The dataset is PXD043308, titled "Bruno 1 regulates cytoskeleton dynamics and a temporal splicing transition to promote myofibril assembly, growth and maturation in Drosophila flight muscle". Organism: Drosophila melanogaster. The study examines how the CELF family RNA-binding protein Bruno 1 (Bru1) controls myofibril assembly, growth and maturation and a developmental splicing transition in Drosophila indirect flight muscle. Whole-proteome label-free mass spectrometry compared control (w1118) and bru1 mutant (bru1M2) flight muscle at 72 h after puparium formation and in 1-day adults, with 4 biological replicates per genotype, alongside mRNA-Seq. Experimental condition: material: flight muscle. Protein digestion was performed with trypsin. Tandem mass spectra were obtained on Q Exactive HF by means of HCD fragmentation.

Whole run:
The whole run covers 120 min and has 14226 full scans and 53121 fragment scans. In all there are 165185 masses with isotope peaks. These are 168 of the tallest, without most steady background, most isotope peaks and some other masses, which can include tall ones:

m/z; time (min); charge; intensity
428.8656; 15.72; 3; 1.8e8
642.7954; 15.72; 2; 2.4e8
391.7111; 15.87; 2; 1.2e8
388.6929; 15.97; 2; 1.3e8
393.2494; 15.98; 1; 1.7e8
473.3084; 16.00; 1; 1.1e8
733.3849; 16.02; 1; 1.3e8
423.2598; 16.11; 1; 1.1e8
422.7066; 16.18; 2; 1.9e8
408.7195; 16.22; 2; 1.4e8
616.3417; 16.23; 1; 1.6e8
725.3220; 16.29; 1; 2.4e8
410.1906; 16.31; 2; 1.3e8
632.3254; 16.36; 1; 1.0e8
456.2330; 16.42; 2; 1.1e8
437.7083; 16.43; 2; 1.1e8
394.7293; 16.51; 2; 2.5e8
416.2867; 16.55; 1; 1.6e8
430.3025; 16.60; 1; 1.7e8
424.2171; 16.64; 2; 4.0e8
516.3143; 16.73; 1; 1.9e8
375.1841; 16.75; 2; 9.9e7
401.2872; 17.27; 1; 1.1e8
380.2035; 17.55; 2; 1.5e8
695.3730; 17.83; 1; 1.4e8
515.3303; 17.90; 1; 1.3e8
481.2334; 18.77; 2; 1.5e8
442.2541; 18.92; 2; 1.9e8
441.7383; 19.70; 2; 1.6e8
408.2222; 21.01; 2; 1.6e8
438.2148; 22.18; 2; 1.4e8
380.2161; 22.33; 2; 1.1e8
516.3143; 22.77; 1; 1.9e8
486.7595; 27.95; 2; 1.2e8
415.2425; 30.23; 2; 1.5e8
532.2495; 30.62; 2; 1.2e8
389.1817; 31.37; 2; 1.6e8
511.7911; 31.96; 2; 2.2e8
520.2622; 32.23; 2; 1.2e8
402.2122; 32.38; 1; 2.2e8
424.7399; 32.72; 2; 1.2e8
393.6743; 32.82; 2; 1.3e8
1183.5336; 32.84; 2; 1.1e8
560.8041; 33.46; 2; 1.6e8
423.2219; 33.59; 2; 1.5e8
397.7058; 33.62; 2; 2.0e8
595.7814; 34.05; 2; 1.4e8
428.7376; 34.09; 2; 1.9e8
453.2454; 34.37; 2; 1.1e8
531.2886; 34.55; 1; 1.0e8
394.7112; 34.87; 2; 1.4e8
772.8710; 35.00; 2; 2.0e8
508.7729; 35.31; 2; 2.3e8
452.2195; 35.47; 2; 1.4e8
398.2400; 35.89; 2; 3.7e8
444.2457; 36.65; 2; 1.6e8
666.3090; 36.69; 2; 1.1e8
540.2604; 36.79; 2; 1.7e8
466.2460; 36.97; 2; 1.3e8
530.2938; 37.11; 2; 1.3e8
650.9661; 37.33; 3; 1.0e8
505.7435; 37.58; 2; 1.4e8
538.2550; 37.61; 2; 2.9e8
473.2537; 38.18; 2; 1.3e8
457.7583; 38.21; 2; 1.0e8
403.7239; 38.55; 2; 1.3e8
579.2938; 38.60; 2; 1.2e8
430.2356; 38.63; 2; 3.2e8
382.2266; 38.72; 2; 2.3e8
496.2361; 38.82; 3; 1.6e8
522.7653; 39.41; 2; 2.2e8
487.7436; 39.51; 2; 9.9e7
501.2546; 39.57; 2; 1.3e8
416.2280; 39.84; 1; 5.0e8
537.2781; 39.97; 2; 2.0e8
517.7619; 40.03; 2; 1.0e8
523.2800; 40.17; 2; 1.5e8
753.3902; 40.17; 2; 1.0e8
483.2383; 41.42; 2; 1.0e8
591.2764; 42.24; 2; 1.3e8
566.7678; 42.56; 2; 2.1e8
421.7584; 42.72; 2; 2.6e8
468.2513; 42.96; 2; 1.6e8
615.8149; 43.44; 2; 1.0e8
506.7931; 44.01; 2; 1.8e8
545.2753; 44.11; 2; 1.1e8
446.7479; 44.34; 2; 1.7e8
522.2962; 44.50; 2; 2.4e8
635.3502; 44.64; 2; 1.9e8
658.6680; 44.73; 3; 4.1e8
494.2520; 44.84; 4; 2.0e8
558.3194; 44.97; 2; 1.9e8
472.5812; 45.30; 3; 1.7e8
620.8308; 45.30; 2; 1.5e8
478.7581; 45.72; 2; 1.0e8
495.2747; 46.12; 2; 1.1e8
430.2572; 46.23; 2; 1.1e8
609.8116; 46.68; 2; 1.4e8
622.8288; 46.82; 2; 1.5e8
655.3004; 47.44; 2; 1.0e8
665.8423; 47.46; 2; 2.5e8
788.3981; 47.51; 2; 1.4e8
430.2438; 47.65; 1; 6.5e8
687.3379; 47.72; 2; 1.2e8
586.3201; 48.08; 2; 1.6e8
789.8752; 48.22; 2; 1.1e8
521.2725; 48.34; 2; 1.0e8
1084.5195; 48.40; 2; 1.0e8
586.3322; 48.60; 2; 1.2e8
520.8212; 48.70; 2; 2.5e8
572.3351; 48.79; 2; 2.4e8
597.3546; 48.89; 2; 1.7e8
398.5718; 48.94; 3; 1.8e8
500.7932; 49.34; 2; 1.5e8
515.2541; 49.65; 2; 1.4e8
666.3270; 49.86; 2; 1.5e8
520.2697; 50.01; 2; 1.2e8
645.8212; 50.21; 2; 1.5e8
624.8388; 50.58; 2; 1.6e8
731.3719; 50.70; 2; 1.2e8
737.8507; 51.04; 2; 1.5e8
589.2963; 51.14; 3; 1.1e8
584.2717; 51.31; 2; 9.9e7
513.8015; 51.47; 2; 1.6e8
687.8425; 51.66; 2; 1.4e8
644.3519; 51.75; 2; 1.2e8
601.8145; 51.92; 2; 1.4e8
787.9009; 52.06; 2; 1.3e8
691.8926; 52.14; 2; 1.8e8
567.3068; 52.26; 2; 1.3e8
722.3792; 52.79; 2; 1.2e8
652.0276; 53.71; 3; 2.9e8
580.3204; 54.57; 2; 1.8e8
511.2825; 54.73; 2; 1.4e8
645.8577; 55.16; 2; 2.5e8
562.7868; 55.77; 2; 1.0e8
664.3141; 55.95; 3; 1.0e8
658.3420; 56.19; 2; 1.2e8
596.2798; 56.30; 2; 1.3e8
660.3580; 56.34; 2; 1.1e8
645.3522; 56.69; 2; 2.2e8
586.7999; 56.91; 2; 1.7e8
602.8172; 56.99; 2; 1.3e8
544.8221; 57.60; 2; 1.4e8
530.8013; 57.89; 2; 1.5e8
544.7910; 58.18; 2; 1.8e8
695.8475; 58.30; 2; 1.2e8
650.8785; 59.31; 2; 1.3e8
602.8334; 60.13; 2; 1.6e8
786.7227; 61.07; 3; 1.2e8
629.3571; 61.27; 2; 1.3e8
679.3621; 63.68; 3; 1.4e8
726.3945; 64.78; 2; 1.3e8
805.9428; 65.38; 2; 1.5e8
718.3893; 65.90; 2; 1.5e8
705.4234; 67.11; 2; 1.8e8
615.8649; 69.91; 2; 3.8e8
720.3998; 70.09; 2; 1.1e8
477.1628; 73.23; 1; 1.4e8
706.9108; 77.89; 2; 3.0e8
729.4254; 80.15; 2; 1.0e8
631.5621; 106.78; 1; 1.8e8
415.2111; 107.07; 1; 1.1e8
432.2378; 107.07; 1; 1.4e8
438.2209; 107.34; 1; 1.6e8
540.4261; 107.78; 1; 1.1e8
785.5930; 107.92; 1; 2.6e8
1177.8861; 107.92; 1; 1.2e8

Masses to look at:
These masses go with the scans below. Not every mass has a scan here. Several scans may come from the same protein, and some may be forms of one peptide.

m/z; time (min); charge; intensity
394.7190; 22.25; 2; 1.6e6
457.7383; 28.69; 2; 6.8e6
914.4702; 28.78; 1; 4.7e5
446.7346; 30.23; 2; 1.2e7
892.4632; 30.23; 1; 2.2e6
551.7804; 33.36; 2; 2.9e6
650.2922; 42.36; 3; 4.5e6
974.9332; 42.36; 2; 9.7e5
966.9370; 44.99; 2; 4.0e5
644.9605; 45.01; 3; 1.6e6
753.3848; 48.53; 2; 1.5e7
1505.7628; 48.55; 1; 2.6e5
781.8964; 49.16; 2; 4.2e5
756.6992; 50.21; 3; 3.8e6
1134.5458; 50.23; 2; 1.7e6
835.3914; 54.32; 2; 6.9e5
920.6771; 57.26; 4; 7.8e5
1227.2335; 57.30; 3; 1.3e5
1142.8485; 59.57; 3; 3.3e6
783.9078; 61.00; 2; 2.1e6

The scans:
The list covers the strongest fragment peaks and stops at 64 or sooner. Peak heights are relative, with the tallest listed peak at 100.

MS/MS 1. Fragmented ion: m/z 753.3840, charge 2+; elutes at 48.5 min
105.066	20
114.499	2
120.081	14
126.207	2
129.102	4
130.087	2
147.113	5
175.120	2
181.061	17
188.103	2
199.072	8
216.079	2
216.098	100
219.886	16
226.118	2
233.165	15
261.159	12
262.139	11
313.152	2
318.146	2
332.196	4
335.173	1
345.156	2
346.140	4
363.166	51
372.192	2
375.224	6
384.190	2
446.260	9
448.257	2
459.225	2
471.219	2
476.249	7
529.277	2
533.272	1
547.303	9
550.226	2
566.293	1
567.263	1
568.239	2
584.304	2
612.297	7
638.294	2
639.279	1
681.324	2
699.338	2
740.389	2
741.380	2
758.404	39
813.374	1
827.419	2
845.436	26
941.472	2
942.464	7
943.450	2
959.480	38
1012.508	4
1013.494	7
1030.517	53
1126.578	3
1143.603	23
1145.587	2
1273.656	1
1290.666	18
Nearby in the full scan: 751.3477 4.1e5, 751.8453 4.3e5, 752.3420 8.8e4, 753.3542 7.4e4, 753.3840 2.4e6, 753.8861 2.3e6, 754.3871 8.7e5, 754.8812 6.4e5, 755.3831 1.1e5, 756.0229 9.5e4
ID: SQFLANSPNTALDK
Assignment confidence: 0.99
Assigned peaks: 120.08 [F immonium]; 129.10 [y1-H2O]; 130.09 [y1-NH3]; 147.11 [y1]; 188.10 [a2]; 199.07 [b2-NH3]; 216.10 [b2]; 233.17 [internal FL-CO]; 261.16 [internal FL]; 262.14 [y2]; 313.15 [internal PNT]; 332.20 [internal FLA]; 335.17 [a3]; 345.16 [b3-H2O]; 346.14 [b3-NH3]; 363.17 [b3]; 375.22 [y3]; 384.19 [internal PNTA]; 446.26 [y4]; 448.26 [a4]; 459.23 [b4-NH3]; 476.25 [b4]; 529.28 [b5-H2O]; 547.30 [y5]; 612.30 [internal PNTALD]; 740.39 [y7-H2O]; 741.38 [y7-NH3]; 758.40 [y7]; 845.44 [y8]; 941.47 [y9-H2O]; 959.48 [y9]; 1012.51 [y10-H2O]; 1013.49 [y10-NH3]; 1030.52 [y10]; 1126.58 [y11-NH3]; 1143.60 [y11]; 1290.67 [y12]

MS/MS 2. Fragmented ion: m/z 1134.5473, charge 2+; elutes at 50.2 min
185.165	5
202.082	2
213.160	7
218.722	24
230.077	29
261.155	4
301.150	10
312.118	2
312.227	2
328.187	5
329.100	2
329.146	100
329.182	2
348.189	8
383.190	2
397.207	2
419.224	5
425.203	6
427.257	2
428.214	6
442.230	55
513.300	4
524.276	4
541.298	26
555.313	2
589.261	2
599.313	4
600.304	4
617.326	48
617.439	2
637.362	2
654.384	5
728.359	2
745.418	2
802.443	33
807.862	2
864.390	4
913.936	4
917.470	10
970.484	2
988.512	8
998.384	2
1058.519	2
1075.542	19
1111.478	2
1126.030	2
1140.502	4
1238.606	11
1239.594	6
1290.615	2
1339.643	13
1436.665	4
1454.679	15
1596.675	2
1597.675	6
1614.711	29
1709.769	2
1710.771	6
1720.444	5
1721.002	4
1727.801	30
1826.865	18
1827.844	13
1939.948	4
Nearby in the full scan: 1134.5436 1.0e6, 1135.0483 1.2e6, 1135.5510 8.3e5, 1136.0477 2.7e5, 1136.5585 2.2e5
ID: NDVIVLC(+57.02)DTYSADGKPTASNK
Assignment confidence: 0.99
Assigned peaks: 185.17 [internal VI-CO]; 202.08 [a2]; 213.16 [internal VI]; 230.08 [b2]; 261.16 [y2]; 301.15 [a3]; 312.12 [b3-NH3]; 312.23 [internal VIV]; 328.19 [internal DVI]; 329.15 [b3]; 348.19 [y3]; 419.22 [y4]; 425.20 [b4-NH3]; 427.26 [internal DVIV]; 442.23 [b4]; 513.30 [a5]; 524.28 [b5-NH3]; 541.30 [b5]; 599.31 [y6-H2O]; 600.30 [y6-NH3]; 617.33 [y6]; 637.36 [b6-NH3]; 654.38 [b6]; 745.42 [y7]; 802.44 [y8]; 807.86 [y15++]; 913.94 [y17++]; 917.47 [y9]; 970.48 [y18++]; 988.51 [y10]; 1058.52 [y11-NH3]; 1075.54 [y11]; 1126.03 [precursor-NH3++]; 1238.61 [y12]; 1339.64 [y13]; 1436.67 [y14-H2O]; 1454.68 [y14]; 1597.68 [y15-NH3]; 1614.71 [y15]; 1709.77 [y16-H2O]; 1710.77 [y16-NH3]; 1727.80 [y16]; 1826.87 [y17]; 1939.95 [y18]

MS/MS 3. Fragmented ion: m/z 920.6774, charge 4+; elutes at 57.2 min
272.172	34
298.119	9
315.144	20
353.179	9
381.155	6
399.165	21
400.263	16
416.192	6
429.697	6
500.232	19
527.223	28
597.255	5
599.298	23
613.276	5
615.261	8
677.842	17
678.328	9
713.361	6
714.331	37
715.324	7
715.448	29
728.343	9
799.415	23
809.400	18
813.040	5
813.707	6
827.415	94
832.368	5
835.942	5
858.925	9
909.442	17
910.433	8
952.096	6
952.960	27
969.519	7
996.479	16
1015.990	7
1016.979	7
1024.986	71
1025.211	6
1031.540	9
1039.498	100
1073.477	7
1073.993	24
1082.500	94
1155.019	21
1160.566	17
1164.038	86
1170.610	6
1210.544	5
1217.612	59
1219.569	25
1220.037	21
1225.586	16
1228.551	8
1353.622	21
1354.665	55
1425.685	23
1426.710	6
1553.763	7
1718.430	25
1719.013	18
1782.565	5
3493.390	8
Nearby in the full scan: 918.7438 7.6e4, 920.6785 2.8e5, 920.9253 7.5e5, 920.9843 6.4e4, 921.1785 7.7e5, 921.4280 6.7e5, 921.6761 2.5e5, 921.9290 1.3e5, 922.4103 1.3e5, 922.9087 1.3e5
ID: VPSSVEDLPDWQYDGSSTYQAHGENSDTTLKPR
Assignment confidence: 0.95
Assigned peaks: 272.17 [y2]; 315.14 [internal WQ]; 353.18 [b4-H2O]; 399.17 [internal PDW]; 400.26 [y3]; 500.23 [internal PSSVE]; 527.22 [internal PDWQ]; 599.30 [b6]; 615.26 [internal PSSVED]; 677.84 [y12++]; 713.36 [y13++]; 714.33 [b7]; 715.45 [y6]; 799.42 [a8]; 809.40 [b8-H2O]; 827.42 [b8]; 858.93 [y15++]; 909.44 [y16++]; 952.96 [y17++]; 996.48 [y18++]; 1015.99 [y19-H2O++]; 1024.99 [y19++]; 1031.54 [y9]; 1039.50 [b10]; 1073.48 [y20-H2O++]; 1073.99 [y20-NH3++]; 1082.50 [y20++]; 1155.02 [y21-H2O++]; 1164.04 [y21++]; 1217.61 [y11]; 1219.57 [y22-NH3++]; 1225.59 [b11]; 1353.62 [b12]; 1354.67 [y12]; 1425.69 [y13]; 1553.76 [y14]

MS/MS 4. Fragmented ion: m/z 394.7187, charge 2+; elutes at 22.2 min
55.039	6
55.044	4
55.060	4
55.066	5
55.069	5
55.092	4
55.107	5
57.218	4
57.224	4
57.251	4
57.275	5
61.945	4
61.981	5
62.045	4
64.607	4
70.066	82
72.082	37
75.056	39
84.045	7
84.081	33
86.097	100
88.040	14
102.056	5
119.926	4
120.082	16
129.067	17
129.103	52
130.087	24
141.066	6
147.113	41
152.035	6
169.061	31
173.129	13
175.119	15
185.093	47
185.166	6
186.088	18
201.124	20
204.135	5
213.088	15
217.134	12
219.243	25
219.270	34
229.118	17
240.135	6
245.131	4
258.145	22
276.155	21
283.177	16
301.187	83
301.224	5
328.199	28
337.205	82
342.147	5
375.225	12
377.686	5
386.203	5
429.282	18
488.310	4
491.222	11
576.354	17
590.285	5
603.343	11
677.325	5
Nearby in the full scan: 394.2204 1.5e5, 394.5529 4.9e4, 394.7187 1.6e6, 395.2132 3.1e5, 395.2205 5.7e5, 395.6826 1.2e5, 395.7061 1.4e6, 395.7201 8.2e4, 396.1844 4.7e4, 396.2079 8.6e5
ID: DPFKPGK
Assignment confidence: 0.99
Assigned peaks: 70.07 [P immonium]; 84.08 [K-NH3 immonium]; 88.04 [a1]; 120.08 [F immonium]; 129.10 [y1-H2O]; 130.09 [y1-NH3]; 147.11 [y1]; 185.09 [a2]; 204.14 [y2]; 213.09 [b2]; 283.18 [y3-H2O]; 301.19 [y3]; 337.21 [y6++]; 342.15 [b3-H2O]; 386.20 [precursor-NH3++]; 429.28 [y4]; 576.35 [y5]

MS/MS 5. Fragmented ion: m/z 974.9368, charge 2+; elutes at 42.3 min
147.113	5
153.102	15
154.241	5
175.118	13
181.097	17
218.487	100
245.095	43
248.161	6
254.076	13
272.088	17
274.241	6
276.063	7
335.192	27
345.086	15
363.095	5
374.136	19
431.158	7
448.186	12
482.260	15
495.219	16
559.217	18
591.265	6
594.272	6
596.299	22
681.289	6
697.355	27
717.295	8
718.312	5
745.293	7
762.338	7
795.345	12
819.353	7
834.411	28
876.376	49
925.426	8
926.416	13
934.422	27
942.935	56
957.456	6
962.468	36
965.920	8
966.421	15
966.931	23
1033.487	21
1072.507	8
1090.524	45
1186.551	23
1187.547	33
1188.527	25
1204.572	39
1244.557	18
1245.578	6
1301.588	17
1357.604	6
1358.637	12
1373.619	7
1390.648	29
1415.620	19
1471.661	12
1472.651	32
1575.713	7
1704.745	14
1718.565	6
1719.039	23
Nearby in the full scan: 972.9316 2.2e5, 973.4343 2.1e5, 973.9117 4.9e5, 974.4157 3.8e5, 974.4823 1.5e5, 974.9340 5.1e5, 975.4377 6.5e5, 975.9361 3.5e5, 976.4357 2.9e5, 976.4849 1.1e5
ID: PM(+15.99)EGQWNGAGAHTNFSTK
Assignment confidence: 0.99
Assigned peaks: 147.11 [y1]; 181.10 [b2-CH4SO]; 245.10 [b2]; 248.16 [y2]; 335.19 [y3]; 374.14 [b3]; 431.16 [b4]; 482.26 [y4]; 495.22 [b5-CH4SO]; 559.22 [b5]; 594.27 [y12-NH3++]; 596.30 [y5]; 697.36 [y6]; 745.29 [b6]; 795.35 [b7-CH4SO]; 834.41 [y7]; 926.42 [y17++]; 942.94 [precursor-CH4SO++]; 962.47 [y9]; 965.92 [precursor-H2O++]; 966.42 [precursor-NH3++]; 966.93 [precursor-NH3++ M+1]; 1033.49 [y10]; 1072.51 [y11-H2O]; 1090.52 [y11]; 1186.55 [y12-H2O]; 1187.55 [y12-NH3]; 1204.57 [y12]; 1373.62 [y13-NH3]; 1390.65 [y13]; 1575.71 [y15]; 1704.75 [y16]

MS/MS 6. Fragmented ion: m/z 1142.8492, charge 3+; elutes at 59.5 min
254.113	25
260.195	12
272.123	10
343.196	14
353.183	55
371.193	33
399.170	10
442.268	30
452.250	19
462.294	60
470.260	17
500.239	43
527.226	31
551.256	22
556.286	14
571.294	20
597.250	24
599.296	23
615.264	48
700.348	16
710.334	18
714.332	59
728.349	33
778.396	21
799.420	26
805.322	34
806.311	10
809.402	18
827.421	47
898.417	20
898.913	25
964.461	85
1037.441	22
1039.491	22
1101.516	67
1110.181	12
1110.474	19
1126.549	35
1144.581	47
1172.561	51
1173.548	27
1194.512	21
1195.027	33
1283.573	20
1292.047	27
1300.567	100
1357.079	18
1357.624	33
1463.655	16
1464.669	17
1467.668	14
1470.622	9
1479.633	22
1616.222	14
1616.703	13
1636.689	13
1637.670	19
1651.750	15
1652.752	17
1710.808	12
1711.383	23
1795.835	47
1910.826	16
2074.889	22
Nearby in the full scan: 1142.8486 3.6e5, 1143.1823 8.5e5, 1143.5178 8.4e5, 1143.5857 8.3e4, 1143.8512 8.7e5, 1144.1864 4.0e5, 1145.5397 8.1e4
Compared with scan 3, the neutral mass is about 253.15 Da lighter. Recurring here: scan 3's b6, b7, b8 and b10. Shifted by that mass, divided by the ion's charge: scan 3's y6 to 462.29 (y4 here), y9 to 778.40 (y7 here), y11 to 964.46 (y9 here), y12 to 1101.52 (y10 here), y12++ to 551.26 (y10++ here).
ID: VPSSVEDLPDWQYDGSSTYQAHGENSDTTLK
Assignment confidence: 0.99
Assigned peaks: 254.11 [internal PSS-H2O]; 260.20 [y2]; 272.12 [internal PSS]; 343.20 [a4]; 353.18 [b4-H2O]; 371.19 [b4]; 442.27 [a5]; 452.25 [b5-H2O]; 462.29 [y4]; 470.26 [b5]; 527.23 [internal PDWQ]; 551.26 [y10++]; 599.30 [b6]; 615.26 [internal PSSVED]; 714.33 [b7]; 778.40 [y7]; 799.42 [a8]; 809.40 [b8-H2O]; 827.42 [b8]; 898.42 [y17++]; 898.91 [y17++ M+1]; 964.46 [y9]; 1037.44 [y19++]; 1039.49 [b10]; 1101.52 [y10]; 1172.56 [y11]; 1194.51 [y21++]; 1283.57 [y12-NH3]; 1292.05 [y23-NH3++]; 1300.57 [y23++]; 1357.08 [y24++]; 1463.66 [y13]; 1464.67 [y13 M+1]; 1470.62 [y26-NH3++]; 1651.75 [y15]; 1652.75 [y15 M+1]; 1795.84 [y17]; 1910.83 [y18]

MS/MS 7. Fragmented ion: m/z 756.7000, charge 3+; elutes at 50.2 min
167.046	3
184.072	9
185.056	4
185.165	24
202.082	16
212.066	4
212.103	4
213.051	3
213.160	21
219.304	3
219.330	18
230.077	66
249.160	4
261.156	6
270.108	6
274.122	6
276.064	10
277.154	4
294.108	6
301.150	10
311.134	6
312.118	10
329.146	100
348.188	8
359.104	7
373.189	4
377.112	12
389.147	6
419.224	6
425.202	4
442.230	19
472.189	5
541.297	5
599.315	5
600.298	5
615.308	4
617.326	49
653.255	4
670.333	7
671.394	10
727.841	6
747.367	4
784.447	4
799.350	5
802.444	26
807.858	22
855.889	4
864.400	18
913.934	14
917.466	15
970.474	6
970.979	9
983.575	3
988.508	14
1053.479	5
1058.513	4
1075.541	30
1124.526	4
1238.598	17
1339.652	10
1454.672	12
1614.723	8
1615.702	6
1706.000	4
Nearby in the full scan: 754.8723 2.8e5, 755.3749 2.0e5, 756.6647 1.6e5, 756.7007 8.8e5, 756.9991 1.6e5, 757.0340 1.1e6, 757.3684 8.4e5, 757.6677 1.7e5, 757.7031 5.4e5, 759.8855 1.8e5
The same neutral mass as scan 2, in a different charge state and at about the same time. The peaks in common include that scan's y11, y12, y13, y14, y15, y15++, y17++ and y18++.
ID: NDVIVLC(+57.02)DTYSADGKPTASNK
Assignment confidence: 0.99
Assigned peaks: 185.17 [internal VI-CO]; 202.08 [a2]; 212.07 [b2-H2O]; 213.05 [b2-NH3]; 213.16 [internal VI]; 230.08 [b2]; 261.16 [y2]; 274.12 [internal LC(+57.02)]; 276.06 [internal C(+57.02)D]; 301.15 [a3]; 311.13 [b3-H2O]; 312.12 [b3-NH3]; 329.15 [b3]; 348.19 [y3]; 359.10 [internal C(+57.02)DT-H2O]; 373.19 [internal VLC(+57.02)]; 377.11 [internal C(+57.02)DT]; 389.15 [internal LC(+57.02)D]; 419.22 [y4]; 425.20 [b4-NH3]; 442.23 [b4]; 541.30 [b5]; 599.32 [y6-H2O]; 600.30 [y6-NH3]; 617.33 [y6]; 670.33 [y13++]; 727.84 [y14++]; 799.35 [y15-NH3++]; 802.44 [y8]; 807.86 [y15++]; 855.89 [y16-NH3++]; 864.40 [y16++]; 913.93 [y17++]; 917.47 [y9]; 970.47 [y18++]; 970.98 [y18++ M+1]; 988.51 [y10]; 1058.51 [y11-NH3]; 1075.54 [y11]; 1238.60 [y12]; 1339.65 [y13]; 1454.67 [y14]; 1614.72 [y15]

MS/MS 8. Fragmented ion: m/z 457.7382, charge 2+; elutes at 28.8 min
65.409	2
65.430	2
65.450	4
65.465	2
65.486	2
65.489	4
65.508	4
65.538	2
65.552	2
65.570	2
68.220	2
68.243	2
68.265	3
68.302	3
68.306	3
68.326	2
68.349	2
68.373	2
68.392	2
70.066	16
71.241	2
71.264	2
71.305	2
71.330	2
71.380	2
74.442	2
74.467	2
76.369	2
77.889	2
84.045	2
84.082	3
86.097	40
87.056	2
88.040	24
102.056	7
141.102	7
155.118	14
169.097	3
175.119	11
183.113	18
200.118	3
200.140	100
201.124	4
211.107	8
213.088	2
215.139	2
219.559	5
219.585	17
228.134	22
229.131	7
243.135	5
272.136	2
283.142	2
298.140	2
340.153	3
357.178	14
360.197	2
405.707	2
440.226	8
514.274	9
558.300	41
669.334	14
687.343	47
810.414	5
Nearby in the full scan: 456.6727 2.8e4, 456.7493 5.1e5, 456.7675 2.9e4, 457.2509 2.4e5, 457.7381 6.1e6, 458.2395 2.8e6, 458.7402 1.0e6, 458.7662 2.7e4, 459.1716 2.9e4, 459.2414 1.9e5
ID: NLETPANR
Assignment confidence: 0.99
Assigned peaks: 70.07 [P immonium]; 84.05 [E-H2O immonium]; 86.10 [L/I immonium]; 87.06 [a1]; 102.06 [E immonium]; 141.10 [internal PA-CO]; 169.10 [internal PA]; 175.12 [y1]; 200.14 [a2]; 211.11 [b2-NH3]; 215.14 [internal LE-CO]; 228.13 [b2]; 229.13 [y4++]; 243.14 [internal LE]; 272.14 [y2-NH3]; 283.14 [internal PAN]; 340.15 [b3-NH3]; 357.18 [b3]; 360.20 [y3]; 440.23 [y4-NH3]; 558.30 [y5]; 669.33 [y6-H2O]; 687.34 [y6]

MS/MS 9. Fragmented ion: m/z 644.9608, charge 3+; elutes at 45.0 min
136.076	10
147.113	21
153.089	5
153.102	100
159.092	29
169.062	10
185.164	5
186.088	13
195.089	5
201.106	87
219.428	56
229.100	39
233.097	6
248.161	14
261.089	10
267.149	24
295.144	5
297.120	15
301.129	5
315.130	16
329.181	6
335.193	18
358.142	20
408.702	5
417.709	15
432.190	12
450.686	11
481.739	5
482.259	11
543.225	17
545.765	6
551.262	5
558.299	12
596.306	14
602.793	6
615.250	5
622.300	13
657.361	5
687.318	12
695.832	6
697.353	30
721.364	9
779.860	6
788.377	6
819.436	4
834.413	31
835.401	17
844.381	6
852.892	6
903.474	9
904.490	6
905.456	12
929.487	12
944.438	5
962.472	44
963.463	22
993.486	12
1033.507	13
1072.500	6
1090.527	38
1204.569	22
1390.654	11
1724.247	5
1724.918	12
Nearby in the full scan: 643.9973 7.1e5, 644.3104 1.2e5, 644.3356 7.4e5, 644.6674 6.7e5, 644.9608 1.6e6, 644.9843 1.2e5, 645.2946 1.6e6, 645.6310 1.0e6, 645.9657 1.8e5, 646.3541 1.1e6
Relative to scan 5, this peptide measures about 16.00 Da lighter. The peaks in common include that scan's y5, y6, y7, y9, y10, y11, y12 and y13. Moved by the same mass: that scan's b2 to 229.10, b3 to 358.14, b5 to 543.23.
ID: PMEGQWNGAGAHTNFSTK
Assignment confidence: 0.99
Assigned peaks: 147.11 [y1]; 159.09 [y3-H2O++]; 186.09 [internal GQ]; 201.11 [a2]; 229.10 [b2]; 233.10 [internal ME-CO]; 248.16 [y2]; 261.09 [internal ME]; 297.12 [internal EGQ-H2O]; 301.13 [internal WN]; 315.13 [internal EGQ]; 335.19 [y3]; 358.14 [b3]; 408.70 [y7-H2O++]; 417.71 [y7++]; 481.74 [y9++]; 482.26 [y4]; 543.23 [b5]; 545.77 [y11++]; 596.31 [y5]; 602.79 [y12++]; 687.32 [y13-NH3++]; 695.83 [y13++]; 697.35 [y6]; 779.86 [y15-NH3++]; 788.38 [y15++]; 834.41 [y7]; 844.38 [y16-NH3++]; 852.89 [y16++]; 905.46 [y8]; 962.47 [y9]; 1033.51 [y10]; 1090.53 [y11]; 1204.57 [y12]; 1390.65 [y13]

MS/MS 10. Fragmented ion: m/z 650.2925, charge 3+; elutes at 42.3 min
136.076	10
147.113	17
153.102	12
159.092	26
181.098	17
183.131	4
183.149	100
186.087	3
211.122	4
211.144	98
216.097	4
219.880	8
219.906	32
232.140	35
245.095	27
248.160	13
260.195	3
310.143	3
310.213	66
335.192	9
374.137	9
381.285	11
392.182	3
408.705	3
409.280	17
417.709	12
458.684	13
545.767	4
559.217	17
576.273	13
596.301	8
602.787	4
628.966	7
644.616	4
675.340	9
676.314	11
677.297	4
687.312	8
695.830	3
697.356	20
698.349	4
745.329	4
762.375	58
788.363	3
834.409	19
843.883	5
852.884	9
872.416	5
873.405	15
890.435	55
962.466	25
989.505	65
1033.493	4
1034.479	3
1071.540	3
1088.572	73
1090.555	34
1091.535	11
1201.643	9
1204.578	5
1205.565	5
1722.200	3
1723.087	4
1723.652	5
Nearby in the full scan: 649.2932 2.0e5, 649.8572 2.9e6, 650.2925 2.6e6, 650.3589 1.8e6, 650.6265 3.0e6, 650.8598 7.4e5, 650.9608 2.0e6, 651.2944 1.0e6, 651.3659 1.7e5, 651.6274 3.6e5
Same neutral mass as scan 5, in a different charge state and at about the same time. Shared peaks include scan 5's y2, y3, y5, y6, y7, y9, y10 and y12.
ID: PM(+15.99)EGQWNGAGAHTNFSTK
Assignment confidence: 0.98
Assigned peaks: 147.11 [y1]; 159.09 [y3-H2O++]; 181.10 [b2-CH4SO]; 186.09 [internal GAG]; 245.10 [b2]; 248.16 [y2]; 335.19 [y3]; 374.14 [b3]; 408.71 [y7-H2O++]; 417.71 [y7++]; 545.77 [y11++]; 559.22 [b5]; 596.30 [y5]; 602.79 [y12++]; 644.62 [precursor-NH3+++]; 687.31 [y13-NH3++]; 695.83 [y13++]; 697.36 [y6]; 788.36 [y15++]; 834.41 [y7]; 843.88 [y16-H2O++]; 852.88 [y16++]; 962.47 [y9]; 1033.49 [y10]; 1204.58 [y12]

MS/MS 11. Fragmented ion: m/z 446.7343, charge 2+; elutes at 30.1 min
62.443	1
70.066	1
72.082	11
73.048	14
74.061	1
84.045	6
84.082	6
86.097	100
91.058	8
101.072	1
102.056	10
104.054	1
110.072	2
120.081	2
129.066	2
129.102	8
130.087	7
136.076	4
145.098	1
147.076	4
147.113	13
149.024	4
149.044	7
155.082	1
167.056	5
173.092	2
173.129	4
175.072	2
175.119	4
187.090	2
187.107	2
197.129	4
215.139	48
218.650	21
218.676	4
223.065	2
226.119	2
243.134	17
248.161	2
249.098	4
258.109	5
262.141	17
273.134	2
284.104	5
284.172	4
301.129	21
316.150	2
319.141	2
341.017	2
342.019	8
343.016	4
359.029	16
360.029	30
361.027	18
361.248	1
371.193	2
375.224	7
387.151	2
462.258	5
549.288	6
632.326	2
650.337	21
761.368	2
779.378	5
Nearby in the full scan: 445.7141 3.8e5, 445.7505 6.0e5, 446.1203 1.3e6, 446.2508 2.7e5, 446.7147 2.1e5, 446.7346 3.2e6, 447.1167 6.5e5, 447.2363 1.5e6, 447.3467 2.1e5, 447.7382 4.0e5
ID: LETSSIDK
Assignment confidence: 0.99
Assigned peaks: 74.06 [T immonium]; 84.05 [E-H2O immonium]; 84.08 [K-NH3 immonium]; 86.10 [L/I immonium]; 102.06 [E immonium]; 129.10 [y1-H2O]; 130.09 [y1-NH3]; 147.08 [internal SS-CO]; 147.11 [y1]; 175.07 [internal SS]; 215.14 [a2]; 243.13 [b2]; 262.14 [y2]; 316.15 [internal SID]; 375.22 [y3]; 462.26 [y4]; 549.29 [y5]; 632.33 [y6-H2O]; 650.34 [y6]; 761.37 [y7-H2O]; 779.38 [y7]

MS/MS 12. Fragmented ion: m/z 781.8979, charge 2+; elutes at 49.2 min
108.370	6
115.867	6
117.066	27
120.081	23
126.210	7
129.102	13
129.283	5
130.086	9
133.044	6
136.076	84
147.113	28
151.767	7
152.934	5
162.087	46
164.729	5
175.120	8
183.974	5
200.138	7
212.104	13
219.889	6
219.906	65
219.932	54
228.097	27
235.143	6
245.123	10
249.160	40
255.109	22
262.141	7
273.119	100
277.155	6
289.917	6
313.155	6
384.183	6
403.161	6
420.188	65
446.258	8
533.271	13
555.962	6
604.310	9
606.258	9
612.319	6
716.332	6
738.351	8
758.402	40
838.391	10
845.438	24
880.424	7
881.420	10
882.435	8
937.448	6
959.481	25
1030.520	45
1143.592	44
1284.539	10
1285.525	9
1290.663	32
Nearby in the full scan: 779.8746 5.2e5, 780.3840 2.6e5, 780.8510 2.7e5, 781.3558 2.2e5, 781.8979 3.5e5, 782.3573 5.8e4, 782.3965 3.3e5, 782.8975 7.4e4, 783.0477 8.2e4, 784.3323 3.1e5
Relative to scan 1, the neutral mass is about 57.03 Da heavier. The peaks in common include scan 1's y2, y4, y7, y8, y9, y10, y11 and y12. Moved by the same mass: scan 1's b2 to 273.12, b3 to 420.19, b4 to 533.27.
ID: (+57.02)-SQFLANSPNTALDK
Assignment confidence: 0.70
Assigned peaks: 117.07 [a1]; 120.08 [F immonium]; 129.10 [y1-H2O]; 130.09 [y1-NH3]; 147.11 [y1]; 212.10 [internal PN]; 245.12 [a2]; 255.11 [b2-H2O]; 262.14 [y2]; 273.12 [b2]; 403.16 [b3-NH3]; 420.19 [b3]; 446.26 [y4]; 533.27 [b4]; 604.31 [b5]; 758.40 [y7]; 845.44 [y8]; 959.48 [y9]; 1030.52 [y10]; 1143.59 [y11]; 1290.66 [y12]

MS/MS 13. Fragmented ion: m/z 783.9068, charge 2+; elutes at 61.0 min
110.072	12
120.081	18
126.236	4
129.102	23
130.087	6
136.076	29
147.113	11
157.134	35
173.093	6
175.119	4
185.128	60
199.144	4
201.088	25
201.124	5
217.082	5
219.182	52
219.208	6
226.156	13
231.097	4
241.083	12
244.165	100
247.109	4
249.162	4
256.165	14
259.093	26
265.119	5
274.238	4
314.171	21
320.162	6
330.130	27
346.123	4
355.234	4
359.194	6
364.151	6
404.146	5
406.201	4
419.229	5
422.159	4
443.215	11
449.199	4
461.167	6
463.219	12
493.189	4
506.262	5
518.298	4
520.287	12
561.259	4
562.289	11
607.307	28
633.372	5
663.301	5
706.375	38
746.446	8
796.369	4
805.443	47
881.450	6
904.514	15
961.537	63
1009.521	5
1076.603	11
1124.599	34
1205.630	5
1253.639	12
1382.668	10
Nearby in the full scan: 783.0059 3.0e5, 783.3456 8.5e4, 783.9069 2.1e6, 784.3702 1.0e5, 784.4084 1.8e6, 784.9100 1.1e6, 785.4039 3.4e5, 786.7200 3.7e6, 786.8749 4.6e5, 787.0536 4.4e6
ID: IAEEYGVVVTFDPK
Assignment confidence: 0.99
Assigned peaks: 120.08 [F immonium]; 129.10 [y1-H2O]; 130.09 [y1-NH3]; 136.08 [Y immonium]; 147.11 [y1]; 157.13 [a2]; 173.09 [internal AE-CO]; 185.13 [b2]; 199.14 [internal VV]; 201.09 [internal AE]; 201.12 [internal VT]; 226.16 [y2-H2O]; 231.10 [internal EE-CO]; 241.08 [internal EE-H2O]; 244.17 [y2]; 256.17 [internal GVV]; 259.09 [internal EE]; 314.17 [b3]; 320.16 [internal YGV]; 330.13 [internal AEE]; 355.23 [internal GVVV]; 359.19 [y3]; 364.15 [internal TFD]; 404.15 [internal EEY-H2O]; 419.23 [internal YGVV]; 422.16 [internal EEY]; 443.22 [b4]; 463.22 [internal VTFD]; 493.19 [internal AEEY]; 506.26 [y4]; 607.31 [y5]; 663.30 [b6]; 706.38 [y6]; 805.44 [y7]; 904.51 [y8]; 961.54 [y9]; 1124.60 [y10]; 1253.64 [y11]; 1382.67 [y12]

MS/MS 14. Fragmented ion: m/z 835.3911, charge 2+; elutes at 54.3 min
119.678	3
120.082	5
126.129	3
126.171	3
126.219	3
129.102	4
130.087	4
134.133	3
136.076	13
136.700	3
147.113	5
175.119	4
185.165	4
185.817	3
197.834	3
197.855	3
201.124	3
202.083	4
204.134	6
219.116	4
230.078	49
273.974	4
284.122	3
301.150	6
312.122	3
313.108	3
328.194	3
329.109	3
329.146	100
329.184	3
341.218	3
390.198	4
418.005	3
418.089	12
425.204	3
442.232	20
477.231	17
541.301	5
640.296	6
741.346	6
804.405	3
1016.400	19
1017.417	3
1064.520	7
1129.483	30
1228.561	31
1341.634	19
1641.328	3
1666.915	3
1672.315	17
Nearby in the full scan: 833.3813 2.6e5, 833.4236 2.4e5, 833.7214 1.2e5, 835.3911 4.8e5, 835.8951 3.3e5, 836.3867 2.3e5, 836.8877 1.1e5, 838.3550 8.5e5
Relative to scan 7, the neutral mass is about 598.31 Da lighter. Recurring here: that scan's b2, b3, b4 and b5. Moved by the same mass: scan 7's y8 to 204.13 (y2 here), y10 to 390.20 (y4 here), y11 to 477.23 (y5 here), y12 to 640.30 (y6 here), y13 to 741.35 (y7 here).
ID: NDVIVLC(+57.02)DTYSADGK
Assignment confidence: 0.99
Assigned peaks: 129.10 [y1-H2O]; 130.09 [y1-NH3]; 136.08 [Y immonium]; 147.11 [y1]; 202.08 [a2]; 204.13 [y2]; 230.08 [b2]; 301.15 [a3]; 312.12 [b3-NH3]; 329.15 [b3]; 390.20 [y4]; 425.20 [b4-NH3]; 442.23 [b4]; 477.23 [y5]; 541.30 [b5]; 640.30 [y6]; 741.35 [y7]; 1016.40 [y9]; 1129.48 [y10]; 1228.56 [y11]; 1341.63 [y12]

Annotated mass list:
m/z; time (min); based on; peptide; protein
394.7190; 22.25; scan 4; DPFKPGK; Gs1
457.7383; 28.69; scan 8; NLETPANR; Gs1
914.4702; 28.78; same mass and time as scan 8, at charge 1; NLETPANR; Gs1
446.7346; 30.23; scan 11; LETSSIDK; Gs1
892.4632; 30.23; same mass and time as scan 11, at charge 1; LETSSIDK; Gs1
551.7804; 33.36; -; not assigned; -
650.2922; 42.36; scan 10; PM(+15.99)EGQWNGAGAHTNFSTK; Gs1
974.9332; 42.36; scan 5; PM(+15.99)EGQWNGAGAHTNFSTK; Gs1
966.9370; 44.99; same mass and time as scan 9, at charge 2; PMEGQWNGAGAHTNFSTK; Gs1
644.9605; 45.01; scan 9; PMEGQWNGAGAHTNFSTK; Gs1
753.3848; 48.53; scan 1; SQFLANSPNTALDK; Gs1
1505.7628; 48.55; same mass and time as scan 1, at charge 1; SQFLANSPNTALDK; Gs1
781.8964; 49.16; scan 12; (+57.02)-SQFLANSPNTALDK (uncertain); Gs1, if the peptide is right
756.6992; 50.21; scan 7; NDVIVLC(+57.02)DTYSADGKPTASNK; Gs1
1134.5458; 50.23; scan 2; NDVIVLC(+57.02)DTYSADGKPTASNK; Gs1
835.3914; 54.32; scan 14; NDVIVLC(+57.02)DTYSADGK; Gs1
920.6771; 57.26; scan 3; VPSSVEDLPDWQYDGSSTYQAHGENSDTTLKPR; Gs1
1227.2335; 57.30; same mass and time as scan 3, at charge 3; VPSSVEDLPDWQYDGSSTYQAHGENSDTTLKPR; Gs1
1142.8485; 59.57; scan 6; VPSSVEDLPDWQYDGSSTYQAHGENSDTTLK; Gs1
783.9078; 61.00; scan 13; IAEEYGVVVTFDPK; Gs1

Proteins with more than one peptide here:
- Scans 1, 2, 3, 4, 5, 6, 7, 8, 9, 10, 11, 13 and 14: 10 peptides of Glutamine synthetase 1, mitochondrial (Gs1, P20477). These scans cover residues 33-46, 54-61, 86-118, 123-150, 264-295 and 340-347 of its 399 residues. Scan 12 may belong here too.